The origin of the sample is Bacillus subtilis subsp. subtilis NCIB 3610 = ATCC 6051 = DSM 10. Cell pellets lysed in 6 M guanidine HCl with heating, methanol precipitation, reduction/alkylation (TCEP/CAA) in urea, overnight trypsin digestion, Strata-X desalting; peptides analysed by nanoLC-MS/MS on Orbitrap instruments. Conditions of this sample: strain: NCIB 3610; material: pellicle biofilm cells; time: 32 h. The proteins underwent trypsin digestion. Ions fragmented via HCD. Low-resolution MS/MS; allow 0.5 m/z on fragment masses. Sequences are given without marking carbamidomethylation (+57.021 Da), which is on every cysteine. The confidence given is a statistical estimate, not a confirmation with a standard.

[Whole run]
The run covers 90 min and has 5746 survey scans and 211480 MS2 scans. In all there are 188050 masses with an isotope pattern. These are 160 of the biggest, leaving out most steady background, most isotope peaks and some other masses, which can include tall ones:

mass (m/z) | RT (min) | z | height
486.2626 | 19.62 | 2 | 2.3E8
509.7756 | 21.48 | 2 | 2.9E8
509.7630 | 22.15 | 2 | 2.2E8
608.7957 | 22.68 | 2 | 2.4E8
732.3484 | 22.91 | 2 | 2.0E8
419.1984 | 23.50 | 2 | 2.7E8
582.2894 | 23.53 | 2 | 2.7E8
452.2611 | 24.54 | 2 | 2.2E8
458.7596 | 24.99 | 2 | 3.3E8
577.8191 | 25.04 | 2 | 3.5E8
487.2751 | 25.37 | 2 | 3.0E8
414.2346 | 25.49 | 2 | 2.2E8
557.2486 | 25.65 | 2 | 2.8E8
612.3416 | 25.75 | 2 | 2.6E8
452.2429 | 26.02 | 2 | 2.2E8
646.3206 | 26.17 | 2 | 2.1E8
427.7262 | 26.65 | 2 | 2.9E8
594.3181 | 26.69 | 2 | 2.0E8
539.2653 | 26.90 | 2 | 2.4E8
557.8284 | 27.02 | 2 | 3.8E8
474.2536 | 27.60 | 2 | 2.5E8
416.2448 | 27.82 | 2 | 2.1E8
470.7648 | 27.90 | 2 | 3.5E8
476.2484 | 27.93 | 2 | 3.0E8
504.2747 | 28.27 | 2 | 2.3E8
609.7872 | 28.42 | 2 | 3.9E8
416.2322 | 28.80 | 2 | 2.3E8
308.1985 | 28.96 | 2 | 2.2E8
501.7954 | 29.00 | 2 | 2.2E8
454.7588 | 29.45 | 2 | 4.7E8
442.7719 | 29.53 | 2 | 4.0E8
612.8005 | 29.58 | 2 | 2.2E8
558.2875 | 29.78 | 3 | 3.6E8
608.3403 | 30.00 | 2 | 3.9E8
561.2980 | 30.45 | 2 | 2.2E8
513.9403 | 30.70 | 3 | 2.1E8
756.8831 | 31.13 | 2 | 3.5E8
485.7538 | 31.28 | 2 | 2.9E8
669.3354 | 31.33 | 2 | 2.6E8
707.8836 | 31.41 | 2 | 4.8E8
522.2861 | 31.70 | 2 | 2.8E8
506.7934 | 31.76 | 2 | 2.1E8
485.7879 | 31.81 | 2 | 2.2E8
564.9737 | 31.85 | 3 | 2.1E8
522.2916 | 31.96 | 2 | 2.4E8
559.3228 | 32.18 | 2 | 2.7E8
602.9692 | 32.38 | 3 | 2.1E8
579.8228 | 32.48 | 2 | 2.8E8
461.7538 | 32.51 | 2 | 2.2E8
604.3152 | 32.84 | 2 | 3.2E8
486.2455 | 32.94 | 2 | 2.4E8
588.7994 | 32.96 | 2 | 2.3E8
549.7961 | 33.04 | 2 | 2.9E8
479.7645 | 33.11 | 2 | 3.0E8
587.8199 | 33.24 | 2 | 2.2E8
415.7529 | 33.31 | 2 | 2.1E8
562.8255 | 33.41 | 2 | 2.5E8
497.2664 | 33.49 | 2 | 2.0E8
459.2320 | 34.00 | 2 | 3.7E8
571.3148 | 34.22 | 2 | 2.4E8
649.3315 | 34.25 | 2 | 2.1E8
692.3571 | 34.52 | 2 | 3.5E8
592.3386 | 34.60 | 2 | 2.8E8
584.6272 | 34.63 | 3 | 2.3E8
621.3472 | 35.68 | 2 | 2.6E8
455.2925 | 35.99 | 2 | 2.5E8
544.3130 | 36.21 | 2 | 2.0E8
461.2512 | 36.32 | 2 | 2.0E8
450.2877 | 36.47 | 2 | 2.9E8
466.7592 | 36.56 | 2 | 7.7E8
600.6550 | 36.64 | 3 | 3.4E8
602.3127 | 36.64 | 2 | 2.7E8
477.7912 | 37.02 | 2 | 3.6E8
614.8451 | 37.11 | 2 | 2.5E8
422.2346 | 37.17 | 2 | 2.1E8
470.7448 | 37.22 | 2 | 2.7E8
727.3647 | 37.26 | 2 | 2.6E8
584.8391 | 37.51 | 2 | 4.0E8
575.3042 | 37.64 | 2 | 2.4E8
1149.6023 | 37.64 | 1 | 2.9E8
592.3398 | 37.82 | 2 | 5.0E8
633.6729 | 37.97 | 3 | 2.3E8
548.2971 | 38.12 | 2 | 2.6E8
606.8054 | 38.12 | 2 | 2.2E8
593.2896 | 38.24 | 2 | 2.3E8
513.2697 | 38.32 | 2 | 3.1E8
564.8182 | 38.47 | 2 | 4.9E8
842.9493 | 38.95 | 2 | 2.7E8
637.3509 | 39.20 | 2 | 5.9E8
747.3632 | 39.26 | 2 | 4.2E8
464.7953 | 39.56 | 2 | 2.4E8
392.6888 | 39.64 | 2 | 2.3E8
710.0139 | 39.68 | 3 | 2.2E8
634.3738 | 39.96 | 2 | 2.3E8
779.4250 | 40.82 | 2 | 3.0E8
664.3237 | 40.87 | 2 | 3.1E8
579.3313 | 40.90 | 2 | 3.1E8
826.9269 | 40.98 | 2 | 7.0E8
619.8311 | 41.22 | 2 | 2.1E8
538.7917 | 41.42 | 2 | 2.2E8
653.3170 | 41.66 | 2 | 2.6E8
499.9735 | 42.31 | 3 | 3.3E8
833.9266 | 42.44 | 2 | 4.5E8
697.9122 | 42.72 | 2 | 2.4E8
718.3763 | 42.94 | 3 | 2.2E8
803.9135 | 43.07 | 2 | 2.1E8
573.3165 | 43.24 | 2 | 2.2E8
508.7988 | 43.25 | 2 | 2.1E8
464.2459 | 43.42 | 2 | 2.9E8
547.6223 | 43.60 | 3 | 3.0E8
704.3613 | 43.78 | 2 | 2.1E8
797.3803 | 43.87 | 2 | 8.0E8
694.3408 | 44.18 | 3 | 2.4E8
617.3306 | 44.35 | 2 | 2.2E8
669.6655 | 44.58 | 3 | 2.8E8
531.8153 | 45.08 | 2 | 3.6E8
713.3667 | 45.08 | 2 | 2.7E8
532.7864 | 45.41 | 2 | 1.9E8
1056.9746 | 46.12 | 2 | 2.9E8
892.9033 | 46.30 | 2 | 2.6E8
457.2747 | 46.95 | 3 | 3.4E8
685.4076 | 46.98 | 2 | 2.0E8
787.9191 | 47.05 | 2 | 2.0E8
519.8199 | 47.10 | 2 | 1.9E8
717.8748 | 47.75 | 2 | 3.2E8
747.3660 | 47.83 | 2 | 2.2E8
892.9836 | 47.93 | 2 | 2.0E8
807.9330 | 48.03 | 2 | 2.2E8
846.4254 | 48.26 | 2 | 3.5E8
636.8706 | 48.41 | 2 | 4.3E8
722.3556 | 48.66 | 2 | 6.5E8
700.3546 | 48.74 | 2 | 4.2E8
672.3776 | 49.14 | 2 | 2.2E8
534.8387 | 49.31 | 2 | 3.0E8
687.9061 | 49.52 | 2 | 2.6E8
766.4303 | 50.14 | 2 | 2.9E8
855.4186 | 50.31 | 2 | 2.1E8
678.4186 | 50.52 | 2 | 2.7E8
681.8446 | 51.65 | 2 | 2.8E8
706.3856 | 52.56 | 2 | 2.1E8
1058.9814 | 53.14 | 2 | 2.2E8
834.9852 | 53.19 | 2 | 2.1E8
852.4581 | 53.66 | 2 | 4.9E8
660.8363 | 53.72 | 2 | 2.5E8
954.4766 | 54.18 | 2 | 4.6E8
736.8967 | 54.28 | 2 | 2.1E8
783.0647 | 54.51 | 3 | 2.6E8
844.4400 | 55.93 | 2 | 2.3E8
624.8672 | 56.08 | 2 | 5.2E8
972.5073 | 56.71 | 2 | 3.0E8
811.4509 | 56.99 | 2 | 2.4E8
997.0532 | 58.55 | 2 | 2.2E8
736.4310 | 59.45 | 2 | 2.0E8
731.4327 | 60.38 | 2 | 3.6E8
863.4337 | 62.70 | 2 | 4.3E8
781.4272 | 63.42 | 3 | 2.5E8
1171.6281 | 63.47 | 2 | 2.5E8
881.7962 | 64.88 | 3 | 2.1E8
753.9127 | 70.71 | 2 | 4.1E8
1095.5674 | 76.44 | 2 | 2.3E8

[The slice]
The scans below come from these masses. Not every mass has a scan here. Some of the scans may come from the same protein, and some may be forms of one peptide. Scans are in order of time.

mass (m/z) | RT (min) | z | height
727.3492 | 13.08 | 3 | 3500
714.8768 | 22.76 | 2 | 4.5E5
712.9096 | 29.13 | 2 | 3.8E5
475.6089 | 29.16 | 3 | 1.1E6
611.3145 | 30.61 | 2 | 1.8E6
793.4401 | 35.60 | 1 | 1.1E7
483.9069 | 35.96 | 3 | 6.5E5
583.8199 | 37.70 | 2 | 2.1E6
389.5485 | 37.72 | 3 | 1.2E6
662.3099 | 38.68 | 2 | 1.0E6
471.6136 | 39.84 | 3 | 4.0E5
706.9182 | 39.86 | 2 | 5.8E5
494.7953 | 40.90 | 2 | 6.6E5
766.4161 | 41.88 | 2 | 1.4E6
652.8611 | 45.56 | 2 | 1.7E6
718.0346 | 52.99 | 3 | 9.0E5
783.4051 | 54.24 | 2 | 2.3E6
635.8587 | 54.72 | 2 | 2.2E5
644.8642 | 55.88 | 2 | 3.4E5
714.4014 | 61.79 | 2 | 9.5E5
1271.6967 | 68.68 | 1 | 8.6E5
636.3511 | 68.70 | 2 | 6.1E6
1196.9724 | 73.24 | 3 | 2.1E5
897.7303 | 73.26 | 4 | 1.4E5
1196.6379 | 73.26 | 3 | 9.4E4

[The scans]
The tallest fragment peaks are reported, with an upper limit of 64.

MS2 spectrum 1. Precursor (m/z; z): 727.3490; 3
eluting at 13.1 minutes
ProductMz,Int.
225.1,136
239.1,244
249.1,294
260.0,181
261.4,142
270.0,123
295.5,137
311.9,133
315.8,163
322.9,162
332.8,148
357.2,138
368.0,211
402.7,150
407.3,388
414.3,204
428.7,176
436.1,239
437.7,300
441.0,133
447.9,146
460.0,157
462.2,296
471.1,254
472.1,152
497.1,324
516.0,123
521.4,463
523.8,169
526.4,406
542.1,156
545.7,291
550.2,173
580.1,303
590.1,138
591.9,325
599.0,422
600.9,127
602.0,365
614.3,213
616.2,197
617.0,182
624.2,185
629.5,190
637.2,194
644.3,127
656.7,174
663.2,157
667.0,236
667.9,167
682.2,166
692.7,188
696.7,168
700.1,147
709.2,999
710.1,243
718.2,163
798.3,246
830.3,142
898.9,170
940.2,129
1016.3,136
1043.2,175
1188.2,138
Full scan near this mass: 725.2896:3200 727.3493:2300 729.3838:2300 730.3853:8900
Proposed peptide: unidentified

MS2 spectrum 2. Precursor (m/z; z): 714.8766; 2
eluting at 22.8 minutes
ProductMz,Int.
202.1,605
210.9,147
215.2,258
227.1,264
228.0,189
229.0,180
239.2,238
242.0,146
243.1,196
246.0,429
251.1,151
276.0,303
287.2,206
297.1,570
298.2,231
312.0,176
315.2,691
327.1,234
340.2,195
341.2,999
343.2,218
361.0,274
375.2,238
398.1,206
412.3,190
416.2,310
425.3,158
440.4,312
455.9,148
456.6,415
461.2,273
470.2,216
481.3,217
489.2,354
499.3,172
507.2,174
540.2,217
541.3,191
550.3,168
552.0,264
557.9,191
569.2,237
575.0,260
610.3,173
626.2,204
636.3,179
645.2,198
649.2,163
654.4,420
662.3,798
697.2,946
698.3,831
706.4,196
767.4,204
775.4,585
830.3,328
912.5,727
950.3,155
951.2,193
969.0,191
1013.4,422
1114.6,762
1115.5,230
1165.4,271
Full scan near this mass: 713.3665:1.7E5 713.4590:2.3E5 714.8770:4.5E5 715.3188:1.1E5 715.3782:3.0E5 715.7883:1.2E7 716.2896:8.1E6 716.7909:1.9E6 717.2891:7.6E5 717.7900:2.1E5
Proposed peptide: NSITTHLSNGGTVK
Probability correct: 99%
Protein: Endospore coat-associated protein YheD (yheD, O07545)
Peak identities: b2+ at 202.1 | y2+ at 246.0 | a3+ at 287.2 | b3-H2O+ at 297.1 | b3+ at 315.2 | b4-H2O+ at 398.1 | b4+ at 416.2 | y9++ at 456.6 | y5+ at 461.2 | y10++ at 507.2 | y11++ at 557.9 | a6+ at 626.2 | b6-H2O+ at 636.3 | b6+ at 654.4 | y7+ at 662.3 | b7+ at 767.4 | y8+ at 775.4 | y9+ at 912.5 | y10+ at 1013.4 | y11+ at 1114.6 | y11+ M+1 at 1115.5

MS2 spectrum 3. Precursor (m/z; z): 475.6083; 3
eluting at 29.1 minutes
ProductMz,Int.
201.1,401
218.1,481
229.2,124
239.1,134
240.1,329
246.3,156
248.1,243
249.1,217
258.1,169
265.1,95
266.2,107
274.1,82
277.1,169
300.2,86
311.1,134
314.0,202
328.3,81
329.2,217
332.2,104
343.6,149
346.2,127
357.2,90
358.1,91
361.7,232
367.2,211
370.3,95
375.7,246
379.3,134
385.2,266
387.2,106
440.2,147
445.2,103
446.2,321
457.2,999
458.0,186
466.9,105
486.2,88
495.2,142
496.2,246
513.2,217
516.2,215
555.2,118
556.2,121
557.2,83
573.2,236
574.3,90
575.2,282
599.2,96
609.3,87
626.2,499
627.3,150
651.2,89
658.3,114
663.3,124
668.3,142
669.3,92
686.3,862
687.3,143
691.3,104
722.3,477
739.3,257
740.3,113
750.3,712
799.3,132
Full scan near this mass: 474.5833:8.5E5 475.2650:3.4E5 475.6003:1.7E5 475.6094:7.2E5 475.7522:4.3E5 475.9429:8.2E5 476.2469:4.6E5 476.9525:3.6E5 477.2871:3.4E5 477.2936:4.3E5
Proposed peptide: KIEDSLLLQHTK
Probability correct: 99%
Protein: Endospore coat-associated protein YheD (yheD, O07545)
Peak identities: y2+ at 248.1 | b6++ at 343.6 | y6++ at 370.3 | y3+ at 385.2 | b8++ at 457.2 | b4+ at 486.2 | y4-H2O+ at 495.2 | y4-NH3+ at 496.2 | y4+ at 513.2 | b5-H2O+ at 555.2 | b5-NH3+ at 556.2 | b5+ at 573.2 | b5+ M+1 at 574.3 | y5-NH3+ at 609.3 | y5+ at 626.2 | y5+ M+1 at 627.3 | b6+ at 686.3 | b6+ M+1 at 687.3 | y6+ at 739.3 | y6+ M+1 at 740.3 | b7+ at 799.3

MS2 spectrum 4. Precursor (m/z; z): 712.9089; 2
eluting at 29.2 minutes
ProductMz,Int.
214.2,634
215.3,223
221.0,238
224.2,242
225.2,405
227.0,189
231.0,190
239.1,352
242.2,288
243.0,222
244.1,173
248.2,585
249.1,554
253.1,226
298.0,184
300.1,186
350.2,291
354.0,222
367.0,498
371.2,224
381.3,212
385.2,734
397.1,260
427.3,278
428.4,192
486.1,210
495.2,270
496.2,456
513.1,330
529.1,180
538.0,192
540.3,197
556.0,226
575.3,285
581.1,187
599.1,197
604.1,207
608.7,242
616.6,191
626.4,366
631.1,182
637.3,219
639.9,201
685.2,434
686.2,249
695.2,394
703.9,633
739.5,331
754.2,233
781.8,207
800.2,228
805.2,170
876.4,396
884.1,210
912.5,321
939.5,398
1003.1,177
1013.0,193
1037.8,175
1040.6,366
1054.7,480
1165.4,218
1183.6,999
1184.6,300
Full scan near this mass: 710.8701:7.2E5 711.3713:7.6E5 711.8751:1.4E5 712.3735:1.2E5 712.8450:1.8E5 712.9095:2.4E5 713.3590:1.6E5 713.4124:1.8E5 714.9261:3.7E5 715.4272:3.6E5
The same neutral mass as scan 3, at another charge and at about the same time. The peaks in common include scan 3's b4+, y2+, y3+, y5+ and y6+.
Proposed peptide: KIEDSLLLQHTK
Probability correct: 99%
Protein: Endospore coat-associated protein YheD (yheD, O07545)
Peak identities: a2+ at 214.2 | b2-H2O+ at 224.2 | b2-NH3+ at 225.2 | b2+ at 242.2 | y2+ at 248.2 | b3+ at 371.2 | y3+ at 385.2 | b4+ at 486.1 | y4-H2O+ at 495.2 | y5+ at 626.4 | b11++ or y11-H2O++ at 639.9 | parent-H2O++ at 703.9 | y6+ at 739.5 | b8+ at 912.5 | y8+ at 939.5 | b9+ at 1040.6 | y9+ at 1054.7 | y10+ at 1183.6 | y10+ M+1 at 1184.6

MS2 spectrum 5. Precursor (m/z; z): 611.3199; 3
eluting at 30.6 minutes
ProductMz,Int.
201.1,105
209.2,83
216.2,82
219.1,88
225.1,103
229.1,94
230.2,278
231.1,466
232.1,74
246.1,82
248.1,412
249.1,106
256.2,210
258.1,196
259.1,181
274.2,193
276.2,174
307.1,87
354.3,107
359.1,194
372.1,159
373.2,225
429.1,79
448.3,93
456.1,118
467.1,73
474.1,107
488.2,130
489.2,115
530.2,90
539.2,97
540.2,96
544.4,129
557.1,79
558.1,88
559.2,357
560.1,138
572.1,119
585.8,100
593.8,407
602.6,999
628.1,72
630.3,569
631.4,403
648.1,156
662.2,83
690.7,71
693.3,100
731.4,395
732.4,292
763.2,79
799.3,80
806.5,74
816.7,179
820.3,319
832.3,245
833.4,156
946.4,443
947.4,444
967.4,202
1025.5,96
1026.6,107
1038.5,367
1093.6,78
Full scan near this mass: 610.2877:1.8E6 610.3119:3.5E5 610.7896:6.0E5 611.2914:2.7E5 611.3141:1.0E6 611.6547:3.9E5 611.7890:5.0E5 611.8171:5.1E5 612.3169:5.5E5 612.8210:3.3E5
Proposed peptide: SIFSHPNLHHVDSLTK
Probability correct: 90%
Protein: Endospore coat-associated protein YheD (yheD, O07545)
Peak identities: b2+ at 201.1 | y2-H2O+ at 230.2 | y2+ at 248.1 | y4+ at 448.3 | b5+ at 572.1 | b10++ at 585.8 | y6+ at 662.2 | b12++ at 693.3 | y7+ at 799.3 | y14++ at 816.7

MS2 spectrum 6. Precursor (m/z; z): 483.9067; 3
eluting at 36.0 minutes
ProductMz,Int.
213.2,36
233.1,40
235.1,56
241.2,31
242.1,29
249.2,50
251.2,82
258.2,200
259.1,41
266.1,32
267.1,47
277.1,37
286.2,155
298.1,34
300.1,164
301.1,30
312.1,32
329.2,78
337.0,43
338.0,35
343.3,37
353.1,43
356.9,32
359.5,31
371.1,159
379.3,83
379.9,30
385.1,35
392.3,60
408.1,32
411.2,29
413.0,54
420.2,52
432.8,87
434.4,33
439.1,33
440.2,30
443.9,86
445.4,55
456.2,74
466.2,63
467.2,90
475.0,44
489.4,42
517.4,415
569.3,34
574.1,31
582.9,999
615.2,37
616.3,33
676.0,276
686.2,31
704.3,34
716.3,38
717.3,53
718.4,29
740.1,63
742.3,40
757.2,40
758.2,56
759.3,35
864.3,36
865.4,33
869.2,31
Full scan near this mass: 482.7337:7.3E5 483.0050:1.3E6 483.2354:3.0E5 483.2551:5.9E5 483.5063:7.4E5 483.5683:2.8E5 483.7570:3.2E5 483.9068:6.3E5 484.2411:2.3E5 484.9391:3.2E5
Proposed peptide: VWMFEANSRPGR
Probability correct: 99%
Protein: Endospore coat-associated protein YheD (yheD, O07545)
Peak identities: a2+ at 258.2 | b2+ at 286.2 | y3+ at 329.2 | y7++ at 379.3 | y8++ at 443.9 | y4-H2O+ at 467.2 | y9++ at 517.4 | y10++ at 582.9 | y11++ at 676.0

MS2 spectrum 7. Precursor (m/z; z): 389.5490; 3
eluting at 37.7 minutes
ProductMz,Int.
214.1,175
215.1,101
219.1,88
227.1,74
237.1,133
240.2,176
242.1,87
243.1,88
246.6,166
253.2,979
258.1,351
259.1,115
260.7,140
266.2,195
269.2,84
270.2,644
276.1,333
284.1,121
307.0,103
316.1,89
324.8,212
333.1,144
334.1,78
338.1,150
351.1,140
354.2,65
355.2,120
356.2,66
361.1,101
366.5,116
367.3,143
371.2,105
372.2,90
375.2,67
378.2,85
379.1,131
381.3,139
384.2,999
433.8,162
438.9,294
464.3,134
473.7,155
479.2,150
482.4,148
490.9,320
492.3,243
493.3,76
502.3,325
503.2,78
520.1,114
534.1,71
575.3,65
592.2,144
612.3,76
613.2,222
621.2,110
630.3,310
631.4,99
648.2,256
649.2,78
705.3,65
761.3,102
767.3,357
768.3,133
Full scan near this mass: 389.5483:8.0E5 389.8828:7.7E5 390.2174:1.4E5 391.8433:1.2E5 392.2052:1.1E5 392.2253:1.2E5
Proposed peptide: WNVHQLLEK
Probability correct: 99%
Protein: Endospore coat-associated protein YheD (yheD, O07545)
Peak identities: b4++ at 269.2 | y2+ at 276.1 | b5++ at 333.1 | y3-H2O+ at 371.2 | y6-H2O++ at 375.2 | y6++ at 384.2 | y7++ at 433.8 | y8++ at 490.9 | y4+ at 502.3 | y4+ M+1 at 503.2 | y5-H2O+ at 612.3 | y5+ at 630.3 | y5+ M+1 at 631.4 | y6+ at 767.3 | y6+ M+1 at 768.3

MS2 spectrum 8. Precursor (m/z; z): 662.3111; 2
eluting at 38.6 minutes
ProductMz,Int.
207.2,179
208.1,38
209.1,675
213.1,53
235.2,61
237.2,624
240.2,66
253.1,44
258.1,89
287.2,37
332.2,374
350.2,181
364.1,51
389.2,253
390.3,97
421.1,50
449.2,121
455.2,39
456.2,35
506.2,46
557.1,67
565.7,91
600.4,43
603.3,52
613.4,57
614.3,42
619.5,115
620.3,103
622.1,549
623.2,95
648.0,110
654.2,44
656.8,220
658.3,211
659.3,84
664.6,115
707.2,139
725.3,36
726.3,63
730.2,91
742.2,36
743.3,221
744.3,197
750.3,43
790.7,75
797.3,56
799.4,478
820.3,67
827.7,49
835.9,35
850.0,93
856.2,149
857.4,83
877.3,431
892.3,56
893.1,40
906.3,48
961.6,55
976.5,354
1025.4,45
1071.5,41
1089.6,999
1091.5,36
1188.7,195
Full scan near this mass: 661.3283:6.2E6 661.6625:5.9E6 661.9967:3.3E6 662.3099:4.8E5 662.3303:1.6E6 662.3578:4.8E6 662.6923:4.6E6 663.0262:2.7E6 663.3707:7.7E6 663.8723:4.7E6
Proposed peptide: SFEYASYLSEK
Probability correct: 90%
Protein: Endospore coat-associated protein YheD (yheD, O07545)
Peak identities: a2+ at 207.2 | b2+ at 235.2 | y2-H2O+ at 258.1 | b3+ at 364.1 | y6+ at 726.3 | y7+ at 797.3 | a7+ at 820.3 | y9-H2O+ at 1071.5 | y9+ at 1089.6

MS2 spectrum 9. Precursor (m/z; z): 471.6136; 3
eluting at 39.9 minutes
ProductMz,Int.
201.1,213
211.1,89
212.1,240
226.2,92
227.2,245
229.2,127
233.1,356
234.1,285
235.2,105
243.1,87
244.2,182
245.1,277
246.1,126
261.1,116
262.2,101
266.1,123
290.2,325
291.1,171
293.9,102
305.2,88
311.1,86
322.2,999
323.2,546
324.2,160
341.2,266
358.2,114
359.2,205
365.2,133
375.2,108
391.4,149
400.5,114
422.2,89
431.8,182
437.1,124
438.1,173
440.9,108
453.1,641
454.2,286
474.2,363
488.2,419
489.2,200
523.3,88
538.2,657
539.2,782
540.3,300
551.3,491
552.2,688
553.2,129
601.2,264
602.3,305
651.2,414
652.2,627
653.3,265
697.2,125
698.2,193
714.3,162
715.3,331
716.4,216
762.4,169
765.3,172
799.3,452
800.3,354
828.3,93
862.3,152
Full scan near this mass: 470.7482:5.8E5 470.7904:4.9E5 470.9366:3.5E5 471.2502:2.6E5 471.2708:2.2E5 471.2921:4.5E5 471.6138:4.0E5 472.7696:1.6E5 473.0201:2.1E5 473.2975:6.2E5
Proposed peptide: KIVPLPNVVYDR
Probability correct: 99%
Protein: Endospore coat-associated protein YheD (yheD, O07545)
Peak identities: y3++ at 227.2 | y2+ at 290.2 | b3+ at 341.2 | y7++ at 431.8 | y3+ at 453.1 | y8++ at 488.2 | a5+ at 523.3 | b5+ at 551.3 | y4+ at 552.2 | y4+ M+1 at 553.2 | y5+ at 651.2 | b7+ at 762.4 | y6+ at 765.3 | y7+ at 862.3

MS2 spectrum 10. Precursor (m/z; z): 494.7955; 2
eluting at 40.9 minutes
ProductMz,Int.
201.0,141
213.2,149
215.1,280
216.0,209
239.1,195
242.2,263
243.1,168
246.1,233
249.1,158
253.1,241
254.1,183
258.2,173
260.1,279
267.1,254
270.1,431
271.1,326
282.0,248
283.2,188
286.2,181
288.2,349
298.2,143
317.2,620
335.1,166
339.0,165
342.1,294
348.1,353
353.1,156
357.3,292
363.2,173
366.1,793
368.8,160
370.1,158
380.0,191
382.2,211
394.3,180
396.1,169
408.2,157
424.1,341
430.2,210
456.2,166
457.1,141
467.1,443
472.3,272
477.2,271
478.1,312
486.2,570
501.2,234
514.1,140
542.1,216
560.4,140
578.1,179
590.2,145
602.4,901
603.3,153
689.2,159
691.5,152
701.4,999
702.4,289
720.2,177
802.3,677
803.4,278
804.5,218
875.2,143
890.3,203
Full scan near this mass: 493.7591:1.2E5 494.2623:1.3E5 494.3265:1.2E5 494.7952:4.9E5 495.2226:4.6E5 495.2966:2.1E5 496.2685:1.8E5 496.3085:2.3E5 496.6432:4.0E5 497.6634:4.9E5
Proposed peptide: WTVTAIAVK
Probability correct: 99%
Protein: Endospore coat-associated protein YheD (yheD, O07545)
Peak identities: y2+ at 246.1 | a2+ at 260.1 | b2-H2O+ at 270.1 | b2+ at 288.2 | y3+ at 317.2 | y4+ at 430.2 | parent-H2O++ at 486.2 | y5+ at 501.2 | y6+ at 602.4 | y6+ M+1 at 603.3 | y7+ at 701.4 | y7+ M+1 at 702.4 | y8+ at 802.3 | y8+ M+1 at 803.4

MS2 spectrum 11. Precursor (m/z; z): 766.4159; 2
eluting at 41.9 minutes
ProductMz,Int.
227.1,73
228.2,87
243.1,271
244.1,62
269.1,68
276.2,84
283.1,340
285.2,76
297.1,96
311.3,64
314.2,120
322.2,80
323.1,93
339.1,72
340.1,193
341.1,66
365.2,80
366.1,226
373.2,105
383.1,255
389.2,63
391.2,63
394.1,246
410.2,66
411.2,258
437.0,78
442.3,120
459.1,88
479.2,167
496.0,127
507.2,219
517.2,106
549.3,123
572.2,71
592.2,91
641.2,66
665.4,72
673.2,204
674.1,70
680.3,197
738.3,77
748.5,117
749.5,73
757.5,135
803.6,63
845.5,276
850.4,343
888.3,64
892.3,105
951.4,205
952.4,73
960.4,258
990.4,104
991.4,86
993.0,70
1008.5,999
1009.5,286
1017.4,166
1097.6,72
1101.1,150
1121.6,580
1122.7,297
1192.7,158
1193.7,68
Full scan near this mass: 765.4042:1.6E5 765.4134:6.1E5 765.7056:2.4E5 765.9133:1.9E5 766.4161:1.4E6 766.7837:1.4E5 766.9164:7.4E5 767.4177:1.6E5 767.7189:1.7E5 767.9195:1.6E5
Proposed peptide: PANGALGTGIYQLTR
Probability correct: 99%
Protein: Endospore coat-associated protein YheD (yheD, O07545)
Peak identities: y2+ at 276.2 | b3+ at 283.1 | b4-H2O+ at 322.2 | b4-NH3+ at 323.1 | b4+ at 340.1 | a5+ at 383.1 | y3+ at 389.2 | b5-NH3+ at 394.1 | b5+ at 411.2 | b6-NH3+ at 507.2 | y4+ at 517.2 | y5+ at 680.3 | parent-H2O++ at 757.5 | y7+ at 850.4 | y8+ at 951.4 | y8+ M+1 at 952.4 | y9+ at 1008.5 | y9+ M+1 at 1009.5 | y10+ at 1121.6 | y10+ M+1 at 1122.7 | y11+ at 1192.7 | y11+ M+1 at 1193.7

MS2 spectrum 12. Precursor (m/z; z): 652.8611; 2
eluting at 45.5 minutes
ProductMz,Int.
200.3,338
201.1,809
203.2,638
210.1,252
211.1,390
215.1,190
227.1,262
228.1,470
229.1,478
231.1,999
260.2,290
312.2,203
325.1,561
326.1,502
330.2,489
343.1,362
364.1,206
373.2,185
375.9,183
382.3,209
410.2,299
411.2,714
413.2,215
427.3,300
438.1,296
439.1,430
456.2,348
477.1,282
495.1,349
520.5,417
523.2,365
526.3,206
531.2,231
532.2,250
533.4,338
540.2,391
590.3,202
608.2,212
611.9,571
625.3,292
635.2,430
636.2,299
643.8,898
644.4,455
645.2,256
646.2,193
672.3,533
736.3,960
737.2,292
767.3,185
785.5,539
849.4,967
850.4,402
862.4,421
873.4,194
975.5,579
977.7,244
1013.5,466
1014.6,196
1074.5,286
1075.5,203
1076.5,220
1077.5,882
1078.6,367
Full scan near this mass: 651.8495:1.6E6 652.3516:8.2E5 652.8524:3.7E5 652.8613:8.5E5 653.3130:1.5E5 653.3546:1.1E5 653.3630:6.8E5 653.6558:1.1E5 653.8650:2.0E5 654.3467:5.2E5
Proposed peptide: QVDIITDM[Oxidation]LIK
Probability correct: 99%
Protein: Iron(3+)-hydroxamate-binding protein YxeB (yxeB, P54941)
Peak identities: b2-H2O+ at 210.1 | b2-NH3+ at 211.1 | b2+ at 228.1 | y2+ at 260.2 | b3-H2O+ at 325.1 | b3+ at 343.1 | y3+ at 373.2 | b4-H2O+ at 438.1 | b4+ at 456.2 | y4+ at 520.5 | y5+ at 635.2 | parent-H2O++ at 643.8 | y6+ at 736.3 | y6+ M+1 at 737.2 | b7-H2O+ at 767.3 | b7+ at 785.5 | y7+ at 849.4 | y7+ M+1 at 850.4 | y9+ at 1077.5 | y9+ M+1 at 1078.6

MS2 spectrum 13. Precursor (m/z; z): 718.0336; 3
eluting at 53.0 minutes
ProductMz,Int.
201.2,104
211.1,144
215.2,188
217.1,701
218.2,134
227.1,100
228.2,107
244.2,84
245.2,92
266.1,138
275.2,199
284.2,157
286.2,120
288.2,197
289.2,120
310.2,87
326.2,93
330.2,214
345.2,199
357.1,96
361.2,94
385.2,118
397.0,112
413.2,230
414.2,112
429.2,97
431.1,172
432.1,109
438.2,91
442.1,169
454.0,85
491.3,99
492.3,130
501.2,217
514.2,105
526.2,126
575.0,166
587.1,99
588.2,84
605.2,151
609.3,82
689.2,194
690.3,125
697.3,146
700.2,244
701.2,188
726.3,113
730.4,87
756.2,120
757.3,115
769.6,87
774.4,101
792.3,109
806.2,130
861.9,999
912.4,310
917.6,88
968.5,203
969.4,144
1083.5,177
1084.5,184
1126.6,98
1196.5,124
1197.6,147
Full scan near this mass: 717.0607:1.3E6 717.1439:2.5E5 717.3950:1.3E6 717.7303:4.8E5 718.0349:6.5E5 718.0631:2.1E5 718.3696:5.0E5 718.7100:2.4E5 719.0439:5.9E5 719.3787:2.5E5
Proposed peptide: SELTPSVELIDELCGAYKK
Probability correct: 99%
Protein: Endospore coat-associated protein YheD (yheD, O07545)
Peak identities: b2+ at 217.1 | y2+ at 275.2 | b3+ at 330.2 | b4-H2O+ at 413.2 | y3+ at 438.2 | y4-H2O+ at 491.3 | y4-NH3+ at 492.3 | y6+ at 726.3 | y13++ at 769.6 | y15++ at 861.9 | y16++ at 912.4 | y8+ at 968.5 | y8+ M+1 at 969.4 | y9+ at 1083.5 | y10+ at 1196.5

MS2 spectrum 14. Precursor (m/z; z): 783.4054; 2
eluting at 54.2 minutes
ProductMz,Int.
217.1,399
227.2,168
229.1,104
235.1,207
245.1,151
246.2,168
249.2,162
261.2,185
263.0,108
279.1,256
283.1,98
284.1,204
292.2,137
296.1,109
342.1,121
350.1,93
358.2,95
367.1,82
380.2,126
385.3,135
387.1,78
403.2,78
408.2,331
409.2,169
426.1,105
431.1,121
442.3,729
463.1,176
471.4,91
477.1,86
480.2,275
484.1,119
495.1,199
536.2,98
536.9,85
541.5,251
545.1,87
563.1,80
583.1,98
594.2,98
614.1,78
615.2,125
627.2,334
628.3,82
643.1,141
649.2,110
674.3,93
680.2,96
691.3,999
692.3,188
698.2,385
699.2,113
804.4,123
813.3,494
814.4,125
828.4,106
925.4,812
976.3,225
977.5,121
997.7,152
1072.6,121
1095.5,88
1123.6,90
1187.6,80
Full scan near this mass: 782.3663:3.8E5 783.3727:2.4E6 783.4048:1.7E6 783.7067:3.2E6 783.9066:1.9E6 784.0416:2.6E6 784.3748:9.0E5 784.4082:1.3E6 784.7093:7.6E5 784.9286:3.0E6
Proposed peptide: LIDEYQIPWFNK
Probability correct: 99%
Protein: Endospore coat-associated protein YheD (yheD, O07545)
Peak identities: b2+ at 227.2 | y2+ at 261.2 | b3+ at 342.1 | y6++ at 403.2 | y3+ at 408.2 | b4+ at 471.4 | y4+ at 594.2 | y5-NH3+ at 674.3 | y5+ at 691.3 | y5+ M+1 at 692.3 | y6+ at 804.4 | y8+ at 1095.5

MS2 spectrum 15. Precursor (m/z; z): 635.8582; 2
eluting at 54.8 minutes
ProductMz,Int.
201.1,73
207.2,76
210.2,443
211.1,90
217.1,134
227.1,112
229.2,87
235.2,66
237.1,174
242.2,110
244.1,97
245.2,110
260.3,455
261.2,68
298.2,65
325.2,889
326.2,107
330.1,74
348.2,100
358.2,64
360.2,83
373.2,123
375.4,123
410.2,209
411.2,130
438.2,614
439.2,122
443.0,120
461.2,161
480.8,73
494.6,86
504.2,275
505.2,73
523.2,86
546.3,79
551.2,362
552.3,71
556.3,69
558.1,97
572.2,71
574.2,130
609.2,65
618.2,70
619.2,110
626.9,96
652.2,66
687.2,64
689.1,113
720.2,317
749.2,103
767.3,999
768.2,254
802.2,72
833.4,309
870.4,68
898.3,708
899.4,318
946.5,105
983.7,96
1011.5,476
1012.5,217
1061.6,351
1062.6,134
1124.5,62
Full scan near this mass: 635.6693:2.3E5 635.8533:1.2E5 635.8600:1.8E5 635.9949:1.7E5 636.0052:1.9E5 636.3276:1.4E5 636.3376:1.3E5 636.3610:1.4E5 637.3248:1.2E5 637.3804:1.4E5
Proposed peptide: QVD[Dehydrated]IITDMLIK
Probability correct: 75%
Protein: Iron(3+)-hydroxamate-binding protein YxeB (yxeB, P54941), if the peptide is right
Peak identities: y2+ at 260.3 | b3+ at 325.2 | y3+ at 373.2 | a4+ at 410.2 | b4+ at 438.2 | b4+ M+1 at 439.2 | y4+ at 504.2 | y4+ M+1 at 505.2 | a5+ at 523.2 | b5+ at 551.2 | b5+ M+1 at 552.3 | y10++ at 572.2 | y5+ at 619.2 | parent-H2O++ at 626.9 | b6+ at 652.2 | y6+ at 720.2 | b7-H2O+ at 749.2 | b7+ at 767.3 | b7+ M+1 at 768.2 | y7+ at 833.4 | a8+ at 870.4 | b8+ at 898.3 | b8+ M+1 at 899.4 | y8+ at 946.5 | b9+ at 1011.5 | b9+ M+1 at 1012.5 | b10+ at 1124.5

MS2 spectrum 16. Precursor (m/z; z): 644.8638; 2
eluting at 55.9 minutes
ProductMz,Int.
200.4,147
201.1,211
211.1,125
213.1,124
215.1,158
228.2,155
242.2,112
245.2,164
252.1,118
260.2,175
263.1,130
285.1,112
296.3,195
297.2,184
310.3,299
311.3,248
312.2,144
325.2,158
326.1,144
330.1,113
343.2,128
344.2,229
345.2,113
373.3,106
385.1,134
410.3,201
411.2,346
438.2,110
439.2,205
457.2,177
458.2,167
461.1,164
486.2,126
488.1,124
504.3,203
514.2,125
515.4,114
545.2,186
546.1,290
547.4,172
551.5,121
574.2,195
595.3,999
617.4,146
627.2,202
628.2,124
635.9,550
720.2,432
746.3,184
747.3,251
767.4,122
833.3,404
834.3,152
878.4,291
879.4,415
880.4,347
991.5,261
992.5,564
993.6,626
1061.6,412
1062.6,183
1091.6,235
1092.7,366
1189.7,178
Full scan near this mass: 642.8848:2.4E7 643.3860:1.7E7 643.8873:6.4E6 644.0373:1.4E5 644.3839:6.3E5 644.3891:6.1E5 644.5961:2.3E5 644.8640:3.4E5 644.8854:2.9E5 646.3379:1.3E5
Compared with scan 12, the neutral mass is about 15.99 Da lighter. Recurring here: that scan's b2+, b3+, y2+ and y3+. Shifted by that mass: that scan's y4+ to 504.3, y6+ to 720.2, y7+ to 833.3, y9+ to 1061.6.
Proposed peptide: QVDIITDMLIK
Probability correct: 99%
Protein: Iron(3+)-hydroxamate-binding protein YxeB (yxeB, P54941)
Peak identities: b2-NH3+ at 211.1 | b2+ at 228.2 | y2-H2O+ at 242.2 | y2+ at 260.2 | y5++ at 310.3 | b3-H2O+ at 325.2 | b3+ at 343.2 | y3+ at 373.3 | b4-H2O+ at 438.2 | b4-NH3+ at 439.2 | y4-H2O+ at 486.2 | y4+ at 504.3 | parent-H2O++ at 635.9 | y6+ at 720.2 | b7-H2O+ at 767.4 | y7+ at 833.3 | y7+ M+1 at 834.3 | y9+ at 1061.6 | y9+ M+1 at 1062.6

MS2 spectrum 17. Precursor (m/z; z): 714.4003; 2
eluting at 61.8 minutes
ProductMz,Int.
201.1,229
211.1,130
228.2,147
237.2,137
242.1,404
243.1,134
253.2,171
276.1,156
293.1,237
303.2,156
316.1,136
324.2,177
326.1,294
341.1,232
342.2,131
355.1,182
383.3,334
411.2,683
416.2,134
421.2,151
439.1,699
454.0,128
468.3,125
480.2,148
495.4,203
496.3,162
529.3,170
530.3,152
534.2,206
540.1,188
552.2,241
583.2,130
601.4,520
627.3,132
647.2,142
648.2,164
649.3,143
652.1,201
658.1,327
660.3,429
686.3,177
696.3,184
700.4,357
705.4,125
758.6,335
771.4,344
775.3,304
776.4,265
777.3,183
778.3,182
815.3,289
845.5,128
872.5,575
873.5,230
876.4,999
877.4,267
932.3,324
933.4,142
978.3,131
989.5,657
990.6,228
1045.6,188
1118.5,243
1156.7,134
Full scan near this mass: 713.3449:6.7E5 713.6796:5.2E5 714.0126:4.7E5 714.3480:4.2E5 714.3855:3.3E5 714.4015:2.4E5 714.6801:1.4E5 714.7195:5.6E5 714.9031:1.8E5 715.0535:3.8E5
Proposed peptide: [Gln->pyro-Glu]-QVDIITDMLIKR
Probability correct: 99%
Protein: Iron(3+)-hydroxamate-binding protein YxeB (yxeB, P54941)
Peak identities: b2+ at 211.1 | y2+ at 303.2 | b3+ at 326.1 | y3+ at 416.2 | b4-H2O+ at 421.2 | b4+ at 439.1 | y8++ at 495.4 | y4+ at 529.3 | b5-H2O+ at 534.2 | b5+ at 552.2 | y5+ at 660.3 | parent-H2O++ at 705.4 | y6+ at 775.3 | y7+ at 876.4 | y7+ M+1 at 877.4 | y8+ at 989.5 | y8+ M+1 at 990.6

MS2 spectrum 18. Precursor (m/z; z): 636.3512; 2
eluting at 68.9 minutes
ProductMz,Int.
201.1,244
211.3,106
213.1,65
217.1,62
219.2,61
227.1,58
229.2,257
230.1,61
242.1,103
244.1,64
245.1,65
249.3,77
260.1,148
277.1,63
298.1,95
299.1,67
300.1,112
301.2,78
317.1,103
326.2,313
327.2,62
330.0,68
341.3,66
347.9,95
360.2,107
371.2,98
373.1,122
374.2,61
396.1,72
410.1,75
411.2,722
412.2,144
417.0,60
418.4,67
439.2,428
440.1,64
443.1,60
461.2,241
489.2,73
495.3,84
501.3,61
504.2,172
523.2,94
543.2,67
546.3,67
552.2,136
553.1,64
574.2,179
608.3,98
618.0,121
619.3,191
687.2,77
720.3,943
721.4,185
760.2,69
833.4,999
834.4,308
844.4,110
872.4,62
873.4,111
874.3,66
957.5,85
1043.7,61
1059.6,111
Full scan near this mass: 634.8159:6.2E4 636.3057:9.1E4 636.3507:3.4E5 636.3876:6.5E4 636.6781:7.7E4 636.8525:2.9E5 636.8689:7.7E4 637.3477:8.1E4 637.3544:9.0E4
Against scan 16, the neutral mass is about 17.03 Da lighter. Shared peaks include that scan's y2+, y3+, y4+, y6+ and y7+. Moved by the same mass: that scan's b3+ to 326.2.
Proposed peptide: [Gln->pyro-Glu]-QVDIITDMLIK
Probability correct: 99%
Protein: Iron(3+)-hydroxamate-binding protein YxeB (yxeB, P54941)
Peak identities: y2-H2O+ at 242.1 | y2+ at 260.1 | a3+ at 298.1 | b3+ at 326.2 | y3+ at 373.1 | a4+ at 411.2 | b4+ at 439.2 | b4+ M+1 at 440.1 | y4+ at 504.2 | b5+ at 552.2 | b5+ M+1 at 553.1 | y5+ at 619.3 | y6+ at 720.3 | y6+ M+1 at 721.4 | y7+ at 833.4 | y7+ M+1 at 834.4

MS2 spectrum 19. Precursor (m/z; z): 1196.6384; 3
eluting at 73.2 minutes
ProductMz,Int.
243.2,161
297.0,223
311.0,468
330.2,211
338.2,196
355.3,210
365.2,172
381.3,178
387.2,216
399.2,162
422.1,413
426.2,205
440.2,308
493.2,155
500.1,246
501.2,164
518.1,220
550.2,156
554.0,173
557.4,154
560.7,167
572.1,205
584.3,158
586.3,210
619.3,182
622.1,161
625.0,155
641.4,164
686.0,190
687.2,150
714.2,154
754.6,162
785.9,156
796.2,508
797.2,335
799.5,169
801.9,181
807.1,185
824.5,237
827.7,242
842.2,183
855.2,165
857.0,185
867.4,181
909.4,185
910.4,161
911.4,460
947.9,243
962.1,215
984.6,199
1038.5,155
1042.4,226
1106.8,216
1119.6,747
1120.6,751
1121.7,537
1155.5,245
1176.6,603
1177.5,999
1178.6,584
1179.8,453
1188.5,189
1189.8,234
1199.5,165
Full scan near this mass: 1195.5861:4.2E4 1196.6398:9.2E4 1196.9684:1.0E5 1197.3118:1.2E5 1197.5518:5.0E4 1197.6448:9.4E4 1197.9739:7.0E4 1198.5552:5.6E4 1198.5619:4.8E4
Proposed peptide: IAPTILEQVRDDSPVMQEEIFGPILPLFTYR
Probability correct: 90%
Protein: Putative aldehyde dehydrogenase YwdH (ywdH, P39616)
Peak identities: y2+ at 338.2 | b4-H2O+ at 365.2 | y4+ at 586.3 | y6+ at 796.2 | y6+ M+1 at 797.2 | y7+ at 909.4 | b17++ at 947.9 | y9+ at 1119.6 | y10+ at 1176.6

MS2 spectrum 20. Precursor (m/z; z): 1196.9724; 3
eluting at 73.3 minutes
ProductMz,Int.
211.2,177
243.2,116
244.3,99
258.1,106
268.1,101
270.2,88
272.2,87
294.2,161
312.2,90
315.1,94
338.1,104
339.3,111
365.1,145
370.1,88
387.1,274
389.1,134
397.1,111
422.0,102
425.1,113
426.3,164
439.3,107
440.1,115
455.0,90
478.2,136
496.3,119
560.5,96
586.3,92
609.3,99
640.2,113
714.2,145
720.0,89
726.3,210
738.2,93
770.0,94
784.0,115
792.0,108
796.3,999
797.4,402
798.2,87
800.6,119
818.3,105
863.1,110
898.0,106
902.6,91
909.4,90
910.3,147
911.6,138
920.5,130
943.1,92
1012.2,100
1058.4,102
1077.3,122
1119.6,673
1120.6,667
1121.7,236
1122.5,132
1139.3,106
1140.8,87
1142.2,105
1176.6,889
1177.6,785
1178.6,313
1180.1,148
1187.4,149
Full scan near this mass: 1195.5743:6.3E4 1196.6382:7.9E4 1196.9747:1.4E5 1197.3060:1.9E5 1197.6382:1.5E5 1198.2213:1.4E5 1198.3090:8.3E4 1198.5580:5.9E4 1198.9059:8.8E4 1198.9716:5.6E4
Proposed peptide: IAPTILEQVRDDSPVMQEEIFGPILPLFTYR via the M+1 peak
Probability correct: 95%
Protein: Putative aldehyde dehydrogenase YwdH (ywdH, P39616)
Peak identities: y2+ at 338.1 | b4-H2O+ at 365.1 | y3+ at 439.3 | b5-H2O+ at 478.2 | b5+ at 496.3 | y4+ at 586.3 | b6+ at 609.3 | b13++ at 720.0 | y6+ at 796.3 | y6+ M+1 at 797.4 | y7+ at 909.4 | b18++ at 1012.2 | y9+ at 1119.6 | y10+ at 1176.6 | y10+ M+1 at 1177.6

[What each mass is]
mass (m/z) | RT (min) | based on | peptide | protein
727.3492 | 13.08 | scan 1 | unknown | -
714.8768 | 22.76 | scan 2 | NSITTHLSNGGTVK | yheD
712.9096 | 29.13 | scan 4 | KIEDSLLLQHTK | yheD
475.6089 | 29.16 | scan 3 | KIEDSLLLQHTK | yheD
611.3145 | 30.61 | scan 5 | SIFSHPNLHHVDSLTK | yheD
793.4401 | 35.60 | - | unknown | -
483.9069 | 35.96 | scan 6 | VWMFEANSRPGR | yheD
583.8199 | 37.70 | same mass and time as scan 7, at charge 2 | WNVHQLLEK | yheD
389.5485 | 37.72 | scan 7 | WNVHQLLEK | yheD
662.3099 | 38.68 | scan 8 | SFEYASYLSEK | yheD
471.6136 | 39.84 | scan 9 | KIVPLPNVVYDR | yheD
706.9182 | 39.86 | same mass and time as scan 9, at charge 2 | KIVPLPNVVYDR | yheD
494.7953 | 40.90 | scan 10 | WTVTAIAVK | yheD
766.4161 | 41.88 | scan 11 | PANGALGTGIYQLTR | yheD
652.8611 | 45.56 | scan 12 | QVDIITDM[Oxidation]LIK | yxeB
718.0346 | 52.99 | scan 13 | SELTPSVELIDELCGAYKK | yheD
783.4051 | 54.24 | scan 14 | LIDEYQIPWFNK | yheD
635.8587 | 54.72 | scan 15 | QVD[Dehydrated]IITDMLIK (uncertain) | yxeB, if the peptide is right
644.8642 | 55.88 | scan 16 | QVDIITDMLIK | yxeB
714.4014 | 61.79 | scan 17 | [Gln->pyro-Glu]-QVDIITDMLIKR | yxeB
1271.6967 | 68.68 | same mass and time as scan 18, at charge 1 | [Gln->pyro-Glu]-QVDIITDMLIK | yxeB
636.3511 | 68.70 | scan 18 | [Gln->pyro-Glu]-QVDIITDMLIK | yxeB
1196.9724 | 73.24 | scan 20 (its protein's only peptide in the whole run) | IAPTILEQVRDDSPVMQEEIFGPILPLFTYR via the M+1 peak | ywdH (rests on one peptide)
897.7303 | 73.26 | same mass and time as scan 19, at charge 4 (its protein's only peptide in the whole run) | IAPTILEQVRDDSPVMQEEIFGPILPLFTYR | ywdH (rests on one peptide)
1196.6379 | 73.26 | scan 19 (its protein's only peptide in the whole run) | IAPTILEQVRDDSPVMQEEIFGPILPLFTYR | ywdH (rests on one peptide)

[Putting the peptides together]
- Scans 2, 3, 4, 5, 6, 7, 8, 9, 10, 11, 13 and 14: 11 peptides of Endospore coat-associated protein YheD (yheD, O07545). These scans cover residues 150-161, 166-177, 180-191, 197-205, 216-234, 239-253, 323-331, 336-349, 402-429 and 432-442 of its 453 residues.
- Scans 12, 16, 17 and 18: 2 peptides of Iron(3+)-hydroxamate-binding protein YxeB (yxeB, P54941). These scans cover residues 304-315 of its 321 residues. Scan 15 may belong here too.